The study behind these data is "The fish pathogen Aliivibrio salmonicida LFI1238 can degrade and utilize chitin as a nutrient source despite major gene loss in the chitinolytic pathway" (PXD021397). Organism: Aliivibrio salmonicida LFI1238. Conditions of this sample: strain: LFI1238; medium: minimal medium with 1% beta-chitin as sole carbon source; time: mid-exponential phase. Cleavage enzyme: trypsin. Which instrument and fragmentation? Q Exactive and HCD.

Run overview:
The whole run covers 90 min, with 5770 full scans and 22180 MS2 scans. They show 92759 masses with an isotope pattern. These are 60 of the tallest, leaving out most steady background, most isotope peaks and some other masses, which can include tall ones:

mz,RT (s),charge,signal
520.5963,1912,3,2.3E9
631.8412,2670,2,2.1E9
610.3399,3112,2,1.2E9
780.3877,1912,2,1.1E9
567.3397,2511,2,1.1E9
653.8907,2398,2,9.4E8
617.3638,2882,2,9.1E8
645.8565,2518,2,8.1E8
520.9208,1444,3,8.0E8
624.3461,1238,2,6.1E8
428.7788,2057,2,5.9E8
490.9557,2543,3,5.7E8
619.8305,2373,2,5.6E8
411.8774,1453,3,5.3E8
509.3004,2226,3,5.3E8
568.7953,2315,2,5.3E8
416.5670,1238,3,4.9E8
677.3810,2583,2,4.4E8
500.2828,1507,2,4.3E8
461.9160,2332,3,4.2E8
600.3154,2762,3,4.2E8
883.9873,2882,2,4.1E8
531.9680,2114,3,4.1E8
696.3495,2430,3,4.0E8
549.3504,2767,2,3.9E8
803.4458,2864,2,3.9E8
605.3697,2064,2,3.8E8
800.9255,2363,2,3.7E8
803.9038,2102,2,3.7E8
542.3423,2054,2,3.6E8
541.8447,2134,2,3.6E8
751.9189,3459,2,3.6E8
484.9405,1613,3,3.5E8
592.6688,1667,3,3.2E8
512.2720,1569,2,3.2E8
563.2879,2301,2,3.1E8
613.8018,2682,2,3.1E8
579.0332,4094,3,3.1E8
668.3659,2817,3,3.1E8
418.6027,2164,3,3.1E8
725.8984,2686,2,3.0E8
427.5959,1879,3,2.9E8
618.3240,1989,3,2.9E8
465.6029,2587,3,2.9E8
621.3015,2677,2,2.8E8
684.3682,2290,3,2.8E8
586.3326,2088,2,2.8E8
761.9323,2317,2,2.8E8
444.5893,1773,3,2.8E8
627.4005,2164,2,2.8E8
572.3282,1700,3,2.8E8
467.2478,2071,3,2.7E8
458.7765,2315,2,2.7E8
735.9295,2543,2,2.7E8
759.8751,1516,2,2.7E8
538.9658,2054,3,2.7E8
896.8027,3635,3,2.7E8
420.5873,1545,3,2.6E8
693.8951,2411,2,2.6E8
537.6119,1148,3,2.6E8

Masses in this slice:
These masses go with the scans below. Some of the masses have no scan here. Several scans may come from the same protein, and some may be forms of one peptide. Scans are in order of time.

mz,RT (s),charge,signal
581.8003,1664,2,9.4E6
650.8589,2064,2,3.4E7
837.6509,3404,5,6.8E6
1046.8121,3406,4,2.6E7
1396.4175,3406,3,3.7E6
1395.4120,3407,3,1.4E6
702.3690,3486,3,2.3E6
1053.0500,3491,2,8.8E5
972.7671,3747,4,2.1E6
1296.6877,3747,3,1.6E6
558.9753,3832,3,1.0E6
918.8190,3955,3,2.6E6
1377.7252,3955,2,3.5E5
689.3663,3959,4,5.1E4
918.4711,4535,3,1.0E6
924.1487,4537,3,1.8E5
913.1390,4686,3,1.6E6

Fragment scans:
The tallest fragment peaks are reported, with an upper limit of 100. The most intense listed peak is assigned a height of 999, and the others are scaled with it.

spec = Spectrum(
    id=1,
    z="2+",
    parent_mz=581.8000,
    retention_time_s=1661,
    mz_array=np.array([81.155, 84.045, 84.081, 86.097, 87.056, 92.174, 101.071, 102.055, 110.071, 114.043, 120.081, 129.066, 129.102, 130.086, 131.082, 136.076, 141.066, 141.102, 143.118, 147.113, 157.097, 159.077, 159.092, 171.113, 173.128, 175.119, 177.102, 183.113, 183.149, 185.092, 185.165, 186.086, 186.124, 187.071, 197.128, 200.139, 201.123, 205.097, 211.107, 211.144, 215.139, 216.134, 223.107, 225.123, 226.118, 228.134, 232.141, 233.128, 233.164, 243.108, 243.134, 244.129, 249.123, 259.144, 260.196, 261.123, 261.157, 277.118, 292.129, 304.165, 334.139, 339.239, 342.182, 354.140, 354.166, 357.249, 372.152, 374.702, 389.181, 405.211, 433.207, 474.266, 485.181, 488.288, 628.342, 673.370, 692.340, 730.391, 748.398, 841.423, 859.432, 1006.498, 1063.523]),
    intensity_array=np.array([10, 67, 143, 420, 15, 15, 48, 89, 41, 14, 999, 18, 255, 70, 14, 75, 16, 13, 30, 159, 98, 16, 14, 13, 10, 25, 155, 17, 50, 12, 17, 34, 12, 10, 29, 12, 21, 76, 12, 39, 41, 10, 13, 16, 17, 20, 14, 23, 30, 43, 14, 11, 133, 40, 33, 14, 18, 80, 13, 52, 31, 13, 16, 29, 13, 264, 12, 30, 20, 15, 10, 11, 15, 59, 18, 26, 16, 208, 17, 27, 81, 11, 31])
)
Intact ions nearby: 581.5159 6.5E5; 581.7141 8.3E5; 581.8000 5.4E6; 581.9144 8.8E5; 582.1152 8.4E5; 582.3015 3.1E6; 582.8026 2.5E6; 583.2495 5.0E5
Annotated peaks:
120.081,imm F
86.097,imm L/I
357.249,y3
129.102,a2
730.391,y7
147.113,y1
177.102,int. GF-CO
84.081,imm K-NH3
249.123,int. FE-CO
157.097,b2
102.055,imm E
859.432,y8
277.118,int. FE
205.097,int. GF
130.086,y1-NH3
84.045,imm E-H2O
488.288,y4
304.165,b3
183.149,int. PL-CO
101.071,imm Q
243.108,int. GGQ
211.144,int. PL
186.086,int. GQ
260.196,y2
1063.523,y10
334.139,int. GFE
841.423,y8-H2O
673.370,y6
159.077,int. EG-CO
342.182,int. MPL
405.211,a4
339.239,y3-H2O
372.152,int. EGGQ
1006.498,y9
433.207,b4
187.071,int. EG
Best match: VGFEGGQMPLK
Probability correct: 99%
Close rivals: none

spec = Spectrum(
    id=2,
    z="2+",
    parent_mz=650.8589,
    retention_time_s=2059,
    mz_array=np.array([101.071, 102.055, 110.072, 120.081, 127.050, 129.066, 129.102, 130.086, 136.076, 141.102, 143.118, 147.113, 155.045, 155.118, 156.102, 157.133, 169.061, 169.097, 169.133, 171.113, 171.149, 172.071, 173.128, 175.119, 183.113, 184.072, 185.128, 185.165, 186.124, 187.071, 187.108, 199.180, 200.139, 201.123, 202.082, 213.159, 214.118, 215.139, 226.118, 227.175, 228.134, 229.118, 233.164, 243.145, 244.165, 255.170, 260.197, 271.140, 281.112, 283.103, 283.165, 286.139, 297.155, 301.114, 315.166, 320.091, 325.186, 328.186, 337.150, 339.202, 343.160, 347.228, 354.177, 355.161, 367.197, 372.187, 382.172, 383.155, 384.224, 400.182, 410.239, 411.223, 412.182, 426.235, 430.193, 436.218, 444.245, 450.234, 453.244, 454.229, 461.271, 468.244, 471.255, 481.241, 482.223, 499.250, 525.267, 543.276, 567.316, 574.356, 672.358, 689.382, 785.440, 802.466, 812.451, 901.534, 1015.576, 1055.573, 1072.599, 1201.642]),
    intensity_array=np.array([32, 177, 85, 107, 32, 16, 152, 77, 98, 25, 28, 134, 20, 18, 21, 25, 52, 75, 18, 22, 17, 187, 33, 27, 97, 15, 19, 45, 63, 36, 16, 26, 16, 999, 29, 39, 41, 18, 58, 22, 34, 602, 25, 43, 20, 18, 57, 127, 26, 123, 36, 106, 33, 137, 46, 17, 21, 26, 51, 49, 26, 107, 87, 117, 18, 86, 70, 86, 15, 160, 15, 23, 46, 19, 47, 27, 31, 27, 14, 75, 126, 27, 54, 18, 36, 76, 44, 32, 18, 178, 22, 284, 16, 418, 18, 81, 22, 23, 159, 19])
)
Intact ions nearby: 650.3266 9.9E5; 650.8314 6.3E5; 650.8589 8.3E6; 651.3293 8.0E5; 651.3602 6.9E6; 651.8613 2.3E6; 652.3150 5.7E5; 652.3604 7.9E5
Annotated peaks:
201.123,a2
229.118,b2
802.466,y7
689.382,y6
172.071,int. GN
574.356,y5
102.055,imm E
400.182,b4
1072.599,y10
129.102,y1-H2O
301.114,int. EGN
147.113,y1
271.140,int. GNV
461.271,y4
283.103,int. EGN-H2O
347.228,y3
286.139,b3
372.187,a4
383.155,b4-NH3
901.534,y8
130.086,y1-NH3
499.250,b5
382.172,b4-H2O
186.124,int. NV-CO
260.197,y2
471.255,a5
169.061,int. EG-H2O
430.193,int. DLNS
315.166,int. LNS
185.165,int. VI-CO
214.118,int. NV
213.159,int. VI
482.223,b5-NH3
187.071,int. EG
228.134,int. LN
297.155,int. LNS-H2O
444.245,y4-NH3
202.082,int. NS
328.186,int. VID
343.160,int. DLN
1055.573,y10-NH3
672.358,y6-NH3
1015.576,y9
1201.642,y11
481.241,b5-H2O
200.139,int. LN-CO
785.440,y7-NH3
184.072,int. NS-H2O
384.224,int. GNVI
Best match: VEGNVIDLNSLK
Probability correct: 99%
Close rivals: none

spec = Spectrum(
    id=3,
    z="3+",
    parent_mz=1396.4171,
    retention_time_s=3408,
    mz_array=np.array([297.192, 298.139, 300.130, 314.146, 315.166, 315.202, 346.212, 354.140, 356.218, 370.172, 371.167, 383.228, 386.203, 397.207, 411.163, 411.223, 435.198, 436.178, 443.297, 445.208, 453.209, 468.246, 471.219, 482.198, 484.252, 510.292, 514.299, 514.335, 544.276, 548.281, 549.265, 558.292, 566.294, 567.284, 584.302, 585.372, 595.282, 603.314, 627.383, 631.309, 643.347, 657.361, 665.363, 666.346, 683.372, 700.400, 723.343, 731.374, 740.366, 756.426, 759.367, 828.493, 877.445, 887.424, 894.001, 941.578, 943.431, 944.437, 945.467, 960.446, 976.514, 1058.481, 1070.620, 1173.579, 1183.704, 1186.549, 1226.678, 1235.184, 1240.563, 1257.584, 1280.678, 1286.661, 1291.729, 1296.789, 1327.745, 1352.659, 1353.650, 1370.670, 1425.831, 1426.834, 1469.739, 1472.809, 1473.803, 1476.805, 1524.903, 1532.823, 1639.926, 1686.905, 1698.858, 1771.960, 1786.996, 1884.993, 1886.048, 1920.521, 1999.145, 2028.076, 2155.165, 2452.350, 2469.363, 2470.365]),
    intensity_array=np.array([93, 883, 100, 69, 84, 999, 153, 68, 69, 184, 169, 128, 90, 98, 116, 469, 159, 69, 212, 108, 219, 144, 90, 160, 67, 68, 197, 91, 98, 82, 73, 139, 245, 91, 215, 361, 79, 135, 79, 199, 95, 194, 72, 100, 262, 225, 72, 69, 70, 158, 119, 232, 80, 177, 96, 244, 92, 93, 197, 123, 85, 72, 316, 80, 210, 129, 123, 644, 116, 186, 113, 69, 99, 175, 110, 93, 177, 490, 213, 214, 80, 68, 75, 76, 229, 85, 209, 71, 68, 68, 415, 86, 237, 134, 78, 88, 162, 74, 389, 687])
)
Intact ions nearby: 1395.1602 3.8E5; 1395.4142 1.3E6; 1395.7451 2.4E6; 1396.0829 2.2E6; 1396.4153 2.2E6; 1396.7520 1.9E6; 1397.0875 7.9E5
Annotated peaks:
315.202,y3
298.139,int. PAE
2470.365,y23 13C
1235.184,y23 2+
411.223,int. PAEL
1786.996,y16
2469.363,y23
585.372,y6
1070.620,y10
683.372,y7-NH3
941.578,y9
1886.048,y17
828.493,y8
1524.903,y14
700.400,y7
584.302,int. PANSTL
1426.834,y13 13C
1425.831,y13
443.297,y4
1183.704,y11
1639.926,y15
631.309,int. PAELGY
514.299,b5
370.172,int. PANS
1296.789,y12
371.167,int. GNQA
756.426,b7
346.212,b3
468.246,int. PAELG
1920.521,y37 2+
1226.678,y23-NH3 2+
1280.678,y37 3+
300.130,int. GNQ
1291.729,y24 2+
397.207,int. VPAE
894.001,y16 2+
643.347,b6
297.192,y3-H2O
514.335,y5
471.219,int. PANST
386.203,int. KDAA
976.514,b9
1532.823,y29-NH3 2+
315.166,int. KDA
1999.145,y18
1476.805,y28 2+
2452.350,y23-NH3
314.146,int. NQA
356.218,int. ELL
1698.858,b17-H2O
Best match: FVVPAELGYGAQ[Deamidated]GNQAIPANSTLVFDVELLEIKDAAKPAK with an M+2 precursor
Probability correct: 40%
Close rivals: FVVPAELGYGAQGNQAIPANSTLVFDVELLEIKDAAKPAK with an M+3 precursor, probability 35%; FVVPAELGYGAQGN[Deamidated]QAIPANSTLVFDVELLEIKDAAKPAK with an M+2 precursor, probability 10%
A deamidated peptide is hard to tell from a heavier isotope of the unmodified one.

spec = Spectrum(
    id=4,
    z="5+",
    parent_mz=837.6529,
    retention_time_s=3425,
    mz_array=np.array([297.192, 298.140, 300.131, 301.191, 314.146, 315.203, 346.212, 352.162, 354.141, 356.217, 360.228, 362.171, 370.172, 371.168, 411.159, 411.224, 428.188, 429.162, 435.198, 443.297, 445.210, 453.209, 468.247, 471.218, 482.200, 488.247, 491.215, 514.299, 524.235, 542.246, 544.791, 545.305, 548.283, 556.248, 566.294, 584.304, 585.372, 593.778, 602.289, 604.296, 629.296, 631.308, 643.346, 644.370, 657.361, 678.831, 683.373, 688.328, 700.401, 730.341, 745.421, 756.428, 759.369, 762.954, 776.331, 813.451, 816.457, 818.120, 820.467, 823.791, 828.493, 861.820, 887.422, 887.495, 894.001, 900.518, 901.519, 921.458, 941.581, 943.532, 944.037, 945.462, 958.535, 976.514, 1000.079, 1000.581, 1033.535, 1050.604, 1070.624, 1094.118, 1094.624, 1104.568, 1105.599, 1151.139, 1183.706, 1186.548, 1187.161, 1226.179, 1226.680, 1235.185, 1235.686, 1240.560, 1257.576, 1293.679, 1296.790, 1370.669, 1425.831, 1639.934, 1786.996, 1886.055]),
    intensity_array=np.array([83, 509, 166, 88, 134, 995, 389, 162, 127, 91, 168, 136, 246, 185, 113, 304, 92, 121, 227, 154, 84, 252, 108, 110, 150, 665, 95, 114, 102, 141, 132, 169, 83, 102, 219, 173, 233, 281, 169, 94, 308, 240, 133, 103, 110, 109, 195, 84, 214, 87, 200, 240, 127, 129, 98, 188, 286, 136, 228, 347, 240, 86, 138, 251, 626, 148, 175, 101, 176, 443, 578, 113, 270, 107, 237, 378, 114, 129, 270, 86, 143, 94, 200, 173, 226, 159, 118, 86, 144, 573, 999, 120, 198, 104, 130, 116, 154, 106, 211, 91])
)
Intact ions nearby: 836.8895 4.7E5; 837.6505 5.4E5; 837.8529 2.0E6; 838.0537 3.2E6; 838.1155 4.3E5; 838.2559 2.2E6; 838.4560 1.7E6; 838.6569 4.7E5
Annotated peaks:
1235.686,y23 2+ 13C
315.203,y3
894.001,y16 2+
944.037,y17 2+ 13C
1235.185,y23 2+
298.140,int. PAE
943.532,y17 2+
346.212,b3
1000.581,y18 2+ 13C
823.791,y23 3+
411.224,int. PAEL
1070.624,y10
370.172,int. PANS
828.493,y8
631.308,int. PAELGY
756.428,b7
1000.079,y18 2+
585.372,y6
820.467,y15 2+
1183.706,y11
700.401,y7
1786.996,y16
683.373,y7-NH3
813.451,b8
371.168,int. AQGN
941.581,y9
584.304,int. PANSTL
1151.139,y21 2+
360.228,int. LVF
300.131,int. QGN
1425.831,y13
443.297,y4
1226.680,y23-NH3 2+
1094.624,y20 2+ 13C
362.171,int. VFD
314.146,int. NQA
643.346,b6
1296.790,y12
1050.604,y19 2+
762.954,y14 2+
514.299,b5
1033.535,b10
471.218,int. PANST
468.247,int. PAELG
976.514,b9
1639.934,y15
491.215,int. FDVE
1104.568,b11
428.188,int. QGNQ
356.217,int. ELL
1886.055,y17
1094.118,y20 2+
1226.179,y23-H2O 2+
297.192,y3-H2O
Best match: FVVPAELGYGAQGNQAIPANSTLVFDVELLEIKDAAKPAK
Probability correct: 99%
Close rivals: none

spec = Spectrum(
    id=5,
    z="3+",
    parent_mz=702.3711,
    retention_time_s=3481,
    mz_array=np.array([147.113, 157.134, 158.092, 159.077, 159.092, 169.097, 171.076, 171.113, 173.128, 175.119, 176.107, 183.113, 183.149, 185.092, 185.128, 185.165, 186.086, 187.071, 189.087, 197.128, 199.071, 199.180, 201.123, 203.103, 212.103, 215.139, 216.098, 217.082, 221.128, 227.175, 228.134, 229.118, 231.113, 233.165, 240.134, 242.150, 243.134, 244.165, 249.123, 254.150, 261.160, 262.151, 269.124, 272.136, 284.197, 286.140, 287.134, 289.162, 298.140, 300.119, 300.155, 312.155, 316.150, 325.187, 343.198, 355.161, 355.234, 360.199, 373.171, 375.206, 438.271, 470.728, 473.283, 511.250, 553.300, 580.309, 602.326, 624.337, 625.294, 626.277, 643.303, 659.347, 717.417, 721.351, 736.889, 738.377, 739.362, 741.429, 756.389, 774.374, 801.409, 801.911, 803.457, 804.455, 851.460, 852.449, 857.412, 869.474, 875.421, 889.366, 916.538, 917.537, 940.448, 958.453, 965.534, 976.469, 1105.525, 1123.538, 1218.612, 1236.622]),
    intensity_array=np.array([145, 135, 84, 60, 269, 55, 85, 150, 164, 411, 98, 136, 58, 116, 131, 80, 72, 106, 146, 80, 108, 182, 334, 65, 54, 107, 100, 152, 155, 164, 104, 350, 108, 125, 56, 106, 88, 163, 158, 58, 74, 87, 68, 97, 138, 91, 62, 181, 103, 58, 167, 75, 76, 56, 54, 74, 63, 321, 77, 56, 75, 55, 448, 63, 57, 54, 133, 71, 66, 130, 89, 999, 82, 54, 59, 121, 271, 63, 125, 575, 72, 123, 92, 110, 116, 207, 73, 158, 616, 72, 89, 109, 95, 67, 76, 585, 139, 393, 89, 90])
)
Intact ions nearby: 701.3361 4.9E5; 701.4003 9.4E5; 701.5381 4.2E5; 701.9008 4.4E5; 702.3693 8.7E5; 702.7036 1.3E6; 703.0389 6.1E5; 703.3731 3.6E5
Annotated peaks:
659.347,y6
875.421,y8
976.469,y9
774.374,y7
473.283,y4
175.119,y1
1123.538,y10
229.118,b2
201.123,a2
360.199,y3
739.362,b8-NH3
852.449,b9-NH3
199.180,int. LL-CO
289.162,y2
300.155,b3
227.175,int. LL
869.474,b9
249.123,int. FT
221.128,int. FT-CO
217.082,int. TD
171.113,int. GL
189.087,int. TD-CO
1105.525,y10-H2O
284.197,int. GLL
157.134,int. LA-CO
602.326,y5
185.128,int. LA
626.277,b7-NH3
233.165,int. LF-CO
756.389,b8
738.377,b8-H2O
185.092,int. TT-H2O
851.460,b9-H2O
231.113,int. FT-H2O
199.071,int. TD-H2O
215.139,int. EL-CO
187.071,int. DA
242.150,int. AGL
216.098,int. NT
272.136,y2-NH3
1236.622,y11
1218.612,y11-H2O
643.303,b7
243.134,int. EL
158.092,y1-NH3
965.534,b10-NH3
261.160,int. LF
857.412,y8-H2O
186.086,int. AN
269.124,int. ANT-H2O
958.453,y9-H2O
625.294,b7-H2O
203.103,int. TT
355.234,int. AGLL
287.134,int. ANT
159.077,int. DA-CO
343.198,int. TAGL
Best match: LDANTAGLLLFTTDGELANR
Probability correct: 99%
Close rivals: none

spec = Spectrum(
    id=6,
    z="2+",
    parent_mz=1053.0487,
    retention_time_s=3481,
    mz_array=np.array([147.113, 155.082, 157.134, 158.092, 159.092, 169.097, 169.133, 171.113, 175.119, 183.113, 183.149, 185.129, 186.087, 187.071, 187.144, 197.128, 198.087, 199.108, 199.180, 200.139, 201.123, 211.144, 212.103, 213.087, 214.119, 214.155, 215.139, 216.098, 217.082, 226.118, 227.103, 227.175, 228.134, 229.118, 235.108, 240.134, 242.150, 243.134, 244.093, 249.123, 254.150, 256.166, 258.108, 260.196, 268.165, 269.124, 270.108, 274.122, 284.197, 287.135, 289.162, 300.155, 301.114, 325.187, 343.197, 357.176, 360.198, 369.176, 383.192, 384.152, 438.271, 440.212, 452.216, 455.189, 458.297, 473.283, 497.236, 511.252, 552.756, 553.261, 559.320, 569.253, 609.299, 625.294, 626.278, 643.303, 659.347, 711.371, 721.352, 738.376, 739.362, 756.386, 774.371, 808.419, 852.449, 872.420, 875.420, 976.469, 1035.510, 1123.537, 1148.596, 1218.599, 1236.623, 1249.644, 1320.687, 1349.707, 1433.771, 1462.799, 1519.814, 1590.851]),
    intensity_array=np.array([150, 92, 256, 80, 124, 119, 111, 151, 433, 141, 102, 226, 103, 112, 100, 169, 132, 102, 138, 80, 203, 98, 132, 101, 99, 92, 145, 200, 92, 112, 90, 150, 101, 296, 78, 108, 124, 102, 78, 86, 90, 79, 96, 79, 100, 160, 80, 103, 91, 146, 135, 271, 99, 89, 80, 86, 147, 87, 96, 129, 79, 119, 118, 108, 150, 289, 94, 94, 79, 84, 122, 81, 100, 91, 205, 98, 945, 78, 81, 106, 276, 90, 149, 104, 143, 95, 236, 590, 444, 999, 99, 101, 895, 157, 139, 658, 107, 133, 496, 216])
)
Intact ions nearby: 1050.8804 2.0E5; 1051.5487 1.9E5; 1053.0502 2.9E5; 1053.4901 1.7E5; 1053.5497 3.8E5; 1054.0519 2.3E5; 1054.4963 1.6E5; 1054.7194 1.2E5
The same neutral mass as scan 5, at another charge and at about the same time. Shared peaks include that scan's y3, y4, y6, y7, y8, y9, y10 and y11.
Annotated peaks:
1123.537,y10
659.347,y6
1236.623,y11
1349.707,y12
976.469,y9
1519.814,y14
175.119,y1
229.118,b2
473.283,y4
739.362,b8-NH3
300.155,b3
157.134,int. LA-CO
875.420,y8
185.129,int. LA
1590.851,y15
626.278,b7-NH3
201.123,a2
216.098,int. NT
269.124,int. ANT-H2O
171.113,int. GL
227.175,int. LL
774.371,y7
360.198,y3
287.135,int. ANT
215.139,int. EL-CO
852.449,b9-NH3
199.180,int. LL-CO
289.162,y2
1462.799,y13
198.087,int. NT-H2O
242.150,int. AGL
187.071,int. DA
738.376,b8-H2O
186.087,int. AN
243.134,int. EL
301.114,int. DAN
643.303,b7
497.236,b5-H2O
217.082,int. TD
625.294,b7-H2O
284.197,int. GLL
756.386,b8
249.123,int. FT
553.261,y10-H2O 2+
569.253,b6-NH3
158.092,y1-NH3
343.197,int. TAGL
Best match: LDANTAGLLLFTTDGELANR
Probability correct: 98%
Close rivals: none

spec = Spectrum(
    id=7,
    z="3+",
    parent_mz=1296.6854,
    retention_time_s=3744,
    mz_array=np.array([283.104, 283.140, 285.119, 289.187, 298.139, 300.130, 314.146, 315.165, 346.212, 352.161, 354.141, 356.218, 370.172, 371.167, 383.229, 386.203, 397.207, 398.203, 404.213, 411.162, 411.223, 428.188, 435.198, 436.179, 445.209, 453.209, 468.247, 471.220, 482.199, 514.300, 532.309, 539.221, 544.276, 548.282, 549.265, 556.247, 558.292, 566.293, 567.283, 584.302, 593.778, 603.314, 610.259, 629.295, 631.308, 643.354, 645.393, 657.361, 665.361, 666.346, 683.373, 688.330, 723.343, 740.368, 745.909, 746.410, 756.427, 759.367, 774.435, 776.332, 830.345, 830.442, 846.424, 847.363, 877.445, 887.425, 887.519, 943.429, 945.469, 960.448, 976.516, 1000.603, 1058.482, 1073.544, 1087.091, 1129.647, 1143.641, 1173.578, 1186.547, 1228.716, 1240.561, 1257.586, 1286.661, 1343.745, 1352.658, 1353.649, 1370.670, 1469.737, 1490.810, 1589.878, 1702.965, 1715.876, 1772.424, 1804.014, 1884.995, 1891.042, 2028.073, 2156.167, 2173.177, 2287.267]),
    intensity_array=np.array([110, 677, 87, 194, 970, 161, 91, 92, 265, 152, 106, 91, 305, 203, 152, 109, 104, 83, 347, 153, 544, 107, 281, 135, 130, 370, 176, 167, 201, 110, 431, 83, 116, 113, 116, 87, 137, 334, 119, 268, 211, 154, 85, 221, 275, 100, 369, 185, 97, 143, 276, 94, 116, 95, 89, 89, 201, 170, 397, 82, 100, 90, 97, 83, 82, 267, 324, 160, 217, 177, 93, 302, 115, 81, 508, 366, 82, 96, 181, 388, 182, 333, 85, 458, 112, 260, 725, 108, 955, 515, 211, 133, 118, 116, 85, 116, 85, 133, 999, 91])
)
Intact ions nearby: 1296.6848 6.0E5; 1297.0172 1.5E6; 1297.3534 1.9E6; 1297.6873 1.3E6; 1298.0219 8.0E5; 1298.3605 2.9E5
Against scan 4, this peptide measures about 296.19 Da lighter. Recurring here: scan 4's b3, b5, b7 and b9. Moved by the same mass: that scan's y6 to 289.187 (y3 here), y7 to 404.213 (y4 here), y8 to 532.309 (y5 here), y9 to 645.393 (y6 here), y10 to 774.435 (y7 here).
Annotated peaks:
2173.177,y20
298.139,int. PAE
1490.810,y13
283.140,int. PAN
411.223,int. PAEL
1589.878,y14
1087.091,y20 2+
1343.745,y12
532.309,y5
774.435,y7
1228.716,y11
645.393,y6
1129.647,y10
404.213,y4
887.519,y8
370.172,int. PANS
1000.603,y9
631.308,int. PAELGY
584.302,int. PANSTL
346.212,b3
1702.965,y15
371.167,int. AQGN
756.427,b7
289.187,y3
468.247,int. PAELG
471.220,int. PANST
300.130,int. QGN
1715.876,b17
2156.167,y20-NH3
1804.014,y16
1891.042,y17
514.300,b5
386.203,y4-H2O
428.188,int. QGNQ
397.207,int. VPAE
976.516,b9
315.165,int. KDA
356.218,int. ELL
314.146,int. NQA
746.410,y13 2+ 13C
745.909,y13 2+
1143.641,y21 2+
Best match: FVVPAELGYGAQGNQAIPANSTLVFDVELLEIKDAAK
Probability correct: 99%
Close rivals: none

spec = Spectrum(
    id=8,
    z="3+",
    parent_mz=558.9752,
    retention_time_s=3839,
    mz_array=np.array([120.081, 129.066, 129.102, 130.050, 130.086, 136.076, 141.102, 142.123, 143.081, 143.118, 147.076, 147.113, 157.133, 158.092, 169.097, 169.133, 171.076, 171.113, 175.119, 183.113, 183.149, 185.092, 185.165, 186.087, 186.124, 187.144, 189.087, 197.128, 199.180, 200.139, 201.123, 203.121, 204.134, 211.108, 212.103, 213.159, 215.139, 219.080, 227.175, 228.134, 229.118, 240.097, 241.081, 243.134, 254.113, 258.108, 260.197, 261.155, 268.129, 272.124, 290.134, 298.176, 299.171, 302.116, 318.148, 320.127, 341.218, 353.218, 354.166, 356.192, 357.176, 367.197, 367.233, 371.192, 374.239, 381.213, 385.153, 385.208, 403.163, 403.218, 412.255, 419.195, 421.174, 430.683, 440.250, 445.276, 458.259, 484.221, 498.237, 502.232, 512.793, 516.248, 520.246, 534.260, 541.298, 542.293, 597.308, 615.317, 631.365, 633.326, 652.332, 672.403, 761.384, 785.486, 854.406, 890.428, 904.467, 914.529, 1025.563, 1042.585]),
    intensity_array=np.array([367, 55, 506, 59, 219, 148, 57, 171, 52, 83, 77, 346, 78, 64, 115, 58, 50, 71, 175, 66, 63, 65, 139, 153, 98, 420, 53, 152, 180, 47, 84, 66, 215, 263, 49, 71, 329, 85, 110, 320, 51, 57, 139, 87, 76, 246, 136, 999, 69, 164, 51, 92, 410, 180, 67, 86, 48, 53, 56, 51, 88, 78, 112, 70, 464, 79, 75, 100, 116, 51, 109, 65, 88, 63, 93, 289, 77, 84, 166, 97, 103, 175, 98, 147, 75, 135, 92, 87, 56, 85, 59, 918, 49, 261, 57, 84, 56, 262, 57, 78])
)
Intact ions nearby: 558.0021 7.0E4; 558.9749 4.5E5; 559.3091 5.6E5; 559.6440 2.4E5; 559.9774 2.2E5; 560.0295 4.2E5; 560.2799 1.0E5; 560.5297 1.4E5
Annotated peaks: no ion series assigned
Best match: unidentified

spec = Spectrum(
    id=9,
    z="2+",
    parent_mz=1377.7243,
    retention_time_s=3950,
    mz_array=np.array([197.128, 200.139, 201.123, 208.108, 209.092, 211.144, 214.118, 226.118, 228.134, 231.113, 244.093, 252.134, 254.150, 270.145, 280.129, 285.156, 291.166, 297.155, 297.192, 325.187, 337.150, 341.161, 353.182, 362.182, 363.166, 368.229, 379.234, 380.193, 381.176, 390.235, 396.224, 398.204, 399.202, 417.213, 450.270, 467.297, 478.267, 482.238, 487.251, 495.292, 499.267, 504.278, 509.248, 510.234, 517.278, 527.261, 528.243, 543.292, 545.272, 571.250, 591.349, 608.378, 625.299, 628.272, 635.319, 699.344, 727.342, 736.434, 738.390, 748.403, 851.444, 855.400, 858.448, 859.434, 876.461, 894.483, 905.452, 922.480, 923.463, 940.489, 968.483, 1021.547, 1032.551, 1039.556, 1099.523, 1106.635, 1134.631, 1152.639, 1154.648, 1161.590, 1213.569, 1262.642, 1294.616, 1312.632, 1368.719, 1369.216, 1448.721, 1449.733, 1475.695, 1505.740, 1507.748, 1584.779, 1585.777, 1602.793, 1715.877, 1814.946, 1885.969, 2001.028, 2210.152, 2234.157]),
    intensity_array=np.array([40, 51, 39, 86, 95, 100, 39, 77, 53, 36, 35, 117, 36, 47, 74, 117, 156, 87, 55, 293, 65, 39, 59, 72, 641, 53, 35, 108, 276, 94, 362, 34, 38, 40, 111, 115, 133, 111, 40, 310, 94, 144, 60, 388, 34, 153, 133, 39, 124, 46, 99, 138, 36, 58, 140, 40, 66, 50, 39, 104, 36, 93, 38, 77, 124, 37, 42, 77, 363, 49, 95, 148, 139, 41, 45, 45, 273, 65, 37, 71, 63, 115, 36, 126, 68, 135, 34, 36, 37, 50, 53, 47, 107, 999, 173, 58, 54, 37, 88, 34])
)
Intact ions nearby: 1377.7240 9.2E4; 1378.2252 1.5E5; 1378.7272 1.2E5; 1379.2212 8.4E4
Annotated peaks:
1602.793,y15
923.463,b9-NH3
396.224,int. PLNA
495.292,int. PLNAV
325.187,int. PLN
381.176,b4-NH3
1134.631,b11-H2O
1715.877,y16
291.166,y3
527.261,b5-H2O
1021.547,b10-H2O
504.278,y5
635.319,y6
1032.551,y10
608.378,int. PLNAVI
1369.216,parent-NH3 2+
528.243,b5-NH3
876.461,y8
545.272,b5
252.134,int. PAT-H2O
285.156,int. NAV
1262.642,y12
380.193,b4-H2O
1585.777,y15-NH3
748.403,y7
211.144,int. PL
209.092,b2-NH3
390.235,y4
2210.152,y21
297.155,b3
208.108,b2-H2O
859.434,y8-NH3
922.480,b9-H2O
226.118,b2
280.129,b3-NH3
1161.590,y11
1368.719,parent-H2O 2+
1152.639,b11
628.272,int. PGWTEG
1814.946,y17
1885.969,y18
228.134,int. LN
200.139,int. LN-CO
1505.740,y14
940.489,b9
1584.779,y15-H2O
270.145,int. PAT
571.250,int. PGWTE
1039.556,b10
417.213,int. PATF
487.251,y5-NH3
214.118,int. NV
341.161,int. PGW
858.448,y16 2+
625.299,b6-NH3
1449.733,y13 13C
851.444,b8-H2O
1448.721,y13
517.278,a5
398.204,b4
Best match: QPATFPLNAVIPGWTEGVQLMNVGSK
Probability correct: 99%
Close rivals: none

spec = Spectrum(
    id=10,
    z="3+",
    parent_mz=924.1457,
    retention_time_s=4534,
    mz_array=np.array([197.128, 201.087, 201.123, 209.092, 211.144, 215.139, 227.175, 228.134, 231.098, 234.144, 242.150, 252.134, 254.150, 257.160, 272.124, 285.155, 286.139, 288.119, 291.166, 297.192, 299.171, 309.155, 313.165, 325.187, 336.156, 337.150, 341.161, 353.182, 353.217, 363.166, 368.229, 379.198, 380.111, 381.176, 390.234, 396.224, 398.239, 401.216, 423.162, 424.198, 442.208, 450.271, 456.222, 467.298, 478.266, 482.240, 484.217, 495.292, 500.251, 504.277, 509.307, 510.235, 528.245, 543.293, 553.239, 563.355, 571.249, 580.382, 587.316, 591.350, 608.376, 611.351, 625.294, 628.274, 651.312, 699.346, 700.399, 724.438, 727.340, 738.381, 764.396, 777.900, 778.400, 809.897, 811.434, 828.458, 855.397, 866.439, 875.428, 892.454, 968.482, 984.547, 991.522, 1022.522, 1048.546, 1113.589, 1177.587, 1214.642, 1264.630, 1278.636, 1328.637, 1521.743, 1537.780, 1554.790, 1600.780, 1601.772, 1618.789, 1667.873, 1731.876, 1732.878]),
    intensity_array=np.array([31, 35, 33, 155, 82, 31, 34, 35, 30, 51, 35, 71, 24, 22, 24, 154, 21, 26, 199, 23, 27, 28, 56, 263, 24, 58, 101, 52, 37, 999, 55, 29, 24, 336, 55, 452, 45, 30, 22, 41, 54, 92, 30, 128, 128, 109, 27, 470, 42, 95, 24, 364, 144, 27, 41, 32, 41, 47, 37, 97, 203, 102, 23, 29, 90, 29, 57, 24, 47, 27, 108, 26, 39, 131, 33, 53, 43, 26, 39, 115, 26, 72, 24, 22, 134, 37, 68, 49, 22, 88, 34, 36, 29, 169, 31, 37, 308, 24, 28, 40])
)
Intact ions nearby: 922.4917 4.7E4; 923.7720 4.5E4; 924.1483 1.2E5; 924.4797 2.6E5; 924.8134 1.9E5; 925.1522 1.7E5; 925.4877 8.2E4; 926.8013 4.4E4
Against scan 9, this peptide measures about 15.98 Da heavier. The peaks in common include scan 9's y3, y4 and y5. Moved by the same mass: that scan's y6 to 651.312, y7 to 764.396, y8 to 892.454, y10 to 1048.546, y11 to 1177.587.
Annotated peaks:
495.292,int. PLNAV
396.224,int. PLNA
381.176,b4-NH3
1618.789,y15
325.187,int. PLN
608.376,int. PLNAVI
291.166,y3
1554.790,y15-CH4SO
209.092,b2-NH3
285.155,int. NAV
528.245,b5-NH3
1048.546,y10
809.897,y15 2+
892.454,y8
764.396,y7
341.161,int. PGW
504.277,y5
651.312,y6
1278.636,y12
984.547,y10-CH4SO
1177.587,y11
700.399,y7-CH4SO
390.234,y4
442.208,int. PGWT
828.458,y8-CH4SO
234.144,y2
1214.642,y12-CH4SO
398.239,int. LNAV
571.249,int. PGWTE
1732.878,y16 13C
875.428,y8-NH3
778.400,y15-CH4SO 2+ 13C
587.316,y6-CH4SO
1113.589,y21 2+
1601.772,y15-NH3
1521.743,y14
1600.780,y15-H2O
628.274,int. PGWTEG
1731.876,y16
738.381,b7-NH3
299.171,int. LNA
866.439,y16 2+
777.900,y15-CH4SO 2+
288.119,int. TEG
1667.873,y16-CH4SO
991.522,y9
625.294,b6-NH3
1022.522,b10-NH3
286.139,int. EGV
Best match: QPATFPLNAVIPGWTEGVQLM[Oxidation]NVGSK
Probability correct: 99%
Close rivals: none

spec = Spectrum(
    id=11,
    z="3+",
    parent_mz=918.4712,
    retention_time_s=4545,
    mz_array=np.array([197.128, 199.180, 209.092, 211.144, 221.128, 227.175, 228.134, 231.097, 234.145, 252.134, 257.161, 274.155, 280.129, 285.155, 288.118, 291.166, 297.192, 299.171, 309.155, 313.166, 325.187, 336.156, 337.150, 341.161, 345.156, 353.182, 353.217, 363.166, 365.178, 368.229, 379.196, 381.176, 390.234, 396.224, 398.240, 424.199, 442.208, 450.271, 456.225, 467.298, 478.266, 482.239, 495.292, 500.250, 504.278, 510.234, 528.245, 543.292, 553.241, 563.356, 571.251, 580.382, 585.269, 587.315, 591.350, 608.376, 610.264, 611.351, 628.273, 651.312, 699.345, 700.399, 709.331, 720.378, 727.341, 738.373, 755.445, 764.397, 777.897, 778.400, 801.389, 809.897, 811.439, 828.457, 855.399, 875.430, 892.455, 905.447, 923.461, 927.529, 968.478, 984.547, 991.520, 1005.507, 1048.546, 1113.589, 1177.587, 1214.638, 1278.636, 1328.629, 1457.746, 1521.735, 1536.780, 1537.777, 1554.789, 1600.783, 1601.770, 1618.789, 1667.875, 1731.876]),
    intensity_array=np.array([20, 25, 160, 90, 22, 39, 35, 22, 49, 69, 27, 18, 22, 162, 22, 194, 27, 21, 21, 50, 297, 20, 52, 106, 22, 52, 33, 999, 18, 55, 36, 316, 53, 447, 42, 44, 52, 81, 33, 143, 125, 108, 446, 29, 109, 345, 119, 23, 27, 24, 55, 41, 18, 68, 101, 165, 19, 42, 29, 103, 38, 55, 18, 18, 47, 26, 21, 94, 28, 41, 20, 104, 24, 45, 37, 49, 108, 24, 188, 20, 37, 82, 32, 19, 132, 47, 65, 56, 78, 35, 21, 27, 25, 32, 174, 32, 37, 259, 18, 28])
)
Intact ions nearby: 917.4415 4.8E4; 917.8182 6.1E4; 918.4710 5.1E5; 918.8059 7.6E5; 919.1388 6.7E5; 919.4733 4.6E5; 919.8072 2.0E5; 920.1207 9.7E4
Relative to scan 10, the neutral mass is about 17.02 Da lighter. Shared peaks include scan 10's y10, y11, y12, y14, y15, y15 2+, y16 and y21 2+.
Annotated peaks:
363.166,b4-H2O
396.224,int. PLNA
495.292,int. PLNAV
510.234,b5-H2O
381.176,b4
325.187,int. PLN
1618.789,y15
291.166,y3
923.461,b9
1554.789,y15-CH4SO
608.376,int. PLNAVI
285.155,int. NAV
209.092,b2
1048.546,y10
528.245,b5
504.278,y5
892.455,y8
341.161,int. PGW
809.897,y15 2+
651.312,y6
764.397,y7
211.144,int. PL
984.547,y10-CH4SO
1278.636,y12
252.134,a3
587.315,y6-CH4SO
1177.587,y11
1214.638,y12-CH4SO
700.399,y7-CH4SO
571.251,int. PGWTE
390.234,y4
353.182,a4
442.208,int. PGWT
234.145,y2
875.430,y8-NH3
1113.589,y21 2+
828.457,y8-CH4SO
398.240,int. LNAV
778.400,y15-CH4SO 2+ 13C
1601.770,y15-NH3
228.134,int. LN
1600.783,y15-H2O
991.520,y9
500.250,a5
628.273,int. PGWTEG
1731.876,y16
777.897,y15-CH4SO 2+
1521.735,y14
905.447,b9-H2O
345.156,int. GWT
231.097,int. TE
288.118,int. TEG
280.129,b3
299.171,int. LNA
1457.746,b14-H2O
927.529,y9-CH4SO
801.389,y15-NH3 2+
1005.507,b10-NH3
1667.875,y16-CH4SO
720.378,b7-H2O
Best match: [Gln->pyro-Glu]-QPATFPLNAVIPGWTEGVQLM[Oxidation]NVGSK
Probability correct: 99%
Close rivals: none

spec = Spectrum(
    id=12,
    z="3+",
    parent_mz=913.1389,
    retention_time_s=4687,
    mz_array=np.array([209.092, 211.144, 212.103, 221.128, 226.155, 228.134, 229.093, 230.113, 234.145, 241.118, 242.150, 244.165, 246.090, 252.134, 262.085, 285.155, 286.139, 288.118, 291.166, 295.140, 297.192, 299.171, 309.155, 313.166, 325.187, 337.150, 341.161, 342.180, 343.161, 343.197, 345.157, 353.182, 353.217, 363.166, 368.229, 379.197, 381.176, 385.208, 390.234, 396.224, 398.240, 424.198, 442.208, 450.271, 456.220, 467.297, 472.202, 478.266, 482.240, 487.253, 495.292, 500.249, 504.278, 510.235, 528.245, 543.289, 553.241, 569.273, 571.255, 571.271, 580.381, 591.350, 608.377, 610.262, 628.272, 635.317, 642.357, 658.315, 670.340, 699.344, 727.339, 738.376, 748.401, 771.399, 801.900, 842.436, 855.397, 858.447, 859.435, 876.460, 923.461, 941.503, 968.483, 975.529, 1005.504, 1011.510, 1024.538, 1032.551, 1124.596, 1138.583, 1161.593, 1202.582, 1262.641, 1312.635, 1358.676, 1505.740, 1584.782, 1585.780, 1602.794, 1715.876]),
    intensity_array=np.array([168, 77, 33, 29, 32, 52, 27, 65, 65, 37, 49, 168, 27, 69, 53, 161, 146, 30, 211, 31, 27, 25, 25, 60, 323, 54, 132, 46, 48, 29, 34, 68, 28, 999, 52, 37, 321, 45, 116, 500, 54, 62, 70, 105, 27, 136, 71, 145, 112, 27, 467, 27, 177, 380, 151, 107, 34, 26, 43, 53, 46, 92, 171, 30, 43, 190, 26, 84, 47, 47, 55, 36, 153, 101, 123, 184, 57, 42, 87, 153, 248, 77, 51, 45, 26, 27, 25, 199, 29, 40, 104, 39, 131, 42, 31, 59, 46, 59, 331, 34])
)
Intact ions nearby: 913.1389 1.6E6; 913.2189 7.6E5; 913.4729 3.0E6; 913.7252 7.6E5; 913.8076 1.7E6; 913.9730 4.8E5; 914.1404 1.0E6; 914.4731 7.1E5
Compared with scan 11, the neutral mass is about 16.00 Da lighter. Shared peaks include that scan's b2, b4, b5, b9, y2, y3, y4 and y5. Shifted by that mass: scan 11's y6 to 635.317, y7 to 748.401, y8 to 876.460, y9 to 975.529, y10 to 1032.551.
Annotated peaks:
363.166,b4-H2O
396.224,int. PLNA
495.292,int. PLNAV
510.235,b5-H2O
1602.794,y15
325.187,int. PLN
381.176,b4
923.461,b9
291.166,y3
1032.551,y10
635.317,y6
504.278,y5
608.377,int. PLNAVI
209.092,b2
285.155,int. NAV
748.401,y7
876.460,y8
528.245,b5
286.139,int. EGV
341.161,int. PGW
1262.641,y12
801.900,y15 2+
390.234,y4
1161.593,y11
859.435,y8-NH3
211.144,int. PL
442.208,int. PGWT
252.134,a3
353.182,a4
234.145,y2
1505.740,y14
1585.780,y15-NH3
398.240,int. LNAV
228.134,int. LN
242.150,int. QL
1584.782,y15-H2O
975.529,y9
628.272,int. PGWTEG
571.255,int. PGWTE
858.447,y16 2+
738.376,b7
1715.876,y16
345.157,int. GWT
288.118,int. TEG
246.090,int. MN
500.249,a5
487.253,y5-NH3
1005.504,b10-NH3
299.171,int. LNA
309.155,y6-H2O 2+
Best match: [Gln->pyro-Glu]-QPATFPLNAVIPGWTEGVQLMNVGSK
Probability correct: 99%
Close rivals: none

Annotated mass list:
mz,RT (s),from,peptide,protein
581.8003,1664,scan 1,VGFEGGQMPLK,rplO
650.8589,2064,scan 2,VEGNVIDLNSLK,rplO
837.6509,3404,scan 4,FVVPAELGYGAQGNQAIPANSTLVFDVELLEIKDAAKPAK,fkpA
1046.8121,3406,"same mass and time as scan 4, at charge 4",FVVPAELGYGAQGNQAIPANSTLVFDVELLEIKDAAKPAK,fkpA
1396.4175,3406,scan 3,FVVPAELGYGAQ[Deamidated]GNQAIPANSTLVFDVELLEIKDAAKPAK with an M+2 precursor (uncertain),fkpA
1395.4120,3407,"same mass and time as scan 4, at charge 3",FVVPAELGYGAQGNQAIPANSTLVFDVELLEIKDAAKPAK,fkpA
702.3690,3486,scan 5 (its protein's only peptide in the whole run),LDANTAGLLLFTTDGELANR,rluB (rests on one peptide)
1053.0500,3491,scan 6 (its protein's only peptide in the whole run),LDANTAGLLLFTTDGELANR,rluB (rests on one peptide)
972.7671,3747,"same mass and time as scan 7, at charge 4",FVVPAELGYGAQGNQAIPANSTLVFDVELLEIKDAAK,fkpA
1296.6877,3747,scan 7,FVVPAELGYGAQGNQAIPANSTLVFDVELLEIKDAAK,fkpA
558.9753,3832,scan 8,unknown,-
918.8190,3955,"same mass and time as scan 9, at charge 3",QPATFPLNAVIPGWTEGVQLMNVGSK,fkpA
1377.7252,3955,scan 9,QPATFPLNAVIPGWTEGVQLMNVGSK,fkpA
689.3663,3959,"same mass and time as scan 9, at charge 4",QPATFPLNAVIPGWTEGVQLMNVGSK,fkpA
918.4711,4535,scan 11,[Gln->pyro-Glu]-QPATFPLNAVIPGWTEGVQLM[Oxidation]NVGSK,fkpA
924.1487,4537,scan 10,QPATFPLNAVIPGWTEGVQLM[Oxidation]NVGSK,fkpA
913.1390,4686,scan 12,[Gln->pyro-Glu]-QPATFPLNAVIPGWTEGVQLMNVGSK,fkpA

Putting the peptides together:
- Scans 1 and 2: 2 peptides of Large ribosomal subunit protein uL15 (rplO, B6EPU4). These scans cover residues 48-58 and 85-96 of its 144 residues.
- Scans 3, 4, 7, 9, 10, 11 and 12: 3 peptides of Peptidyl-prolyl cis-trans isomerase (fkpA, B6EPR0). These scans cover residues 197-222 and 225-264 of its 264 residues.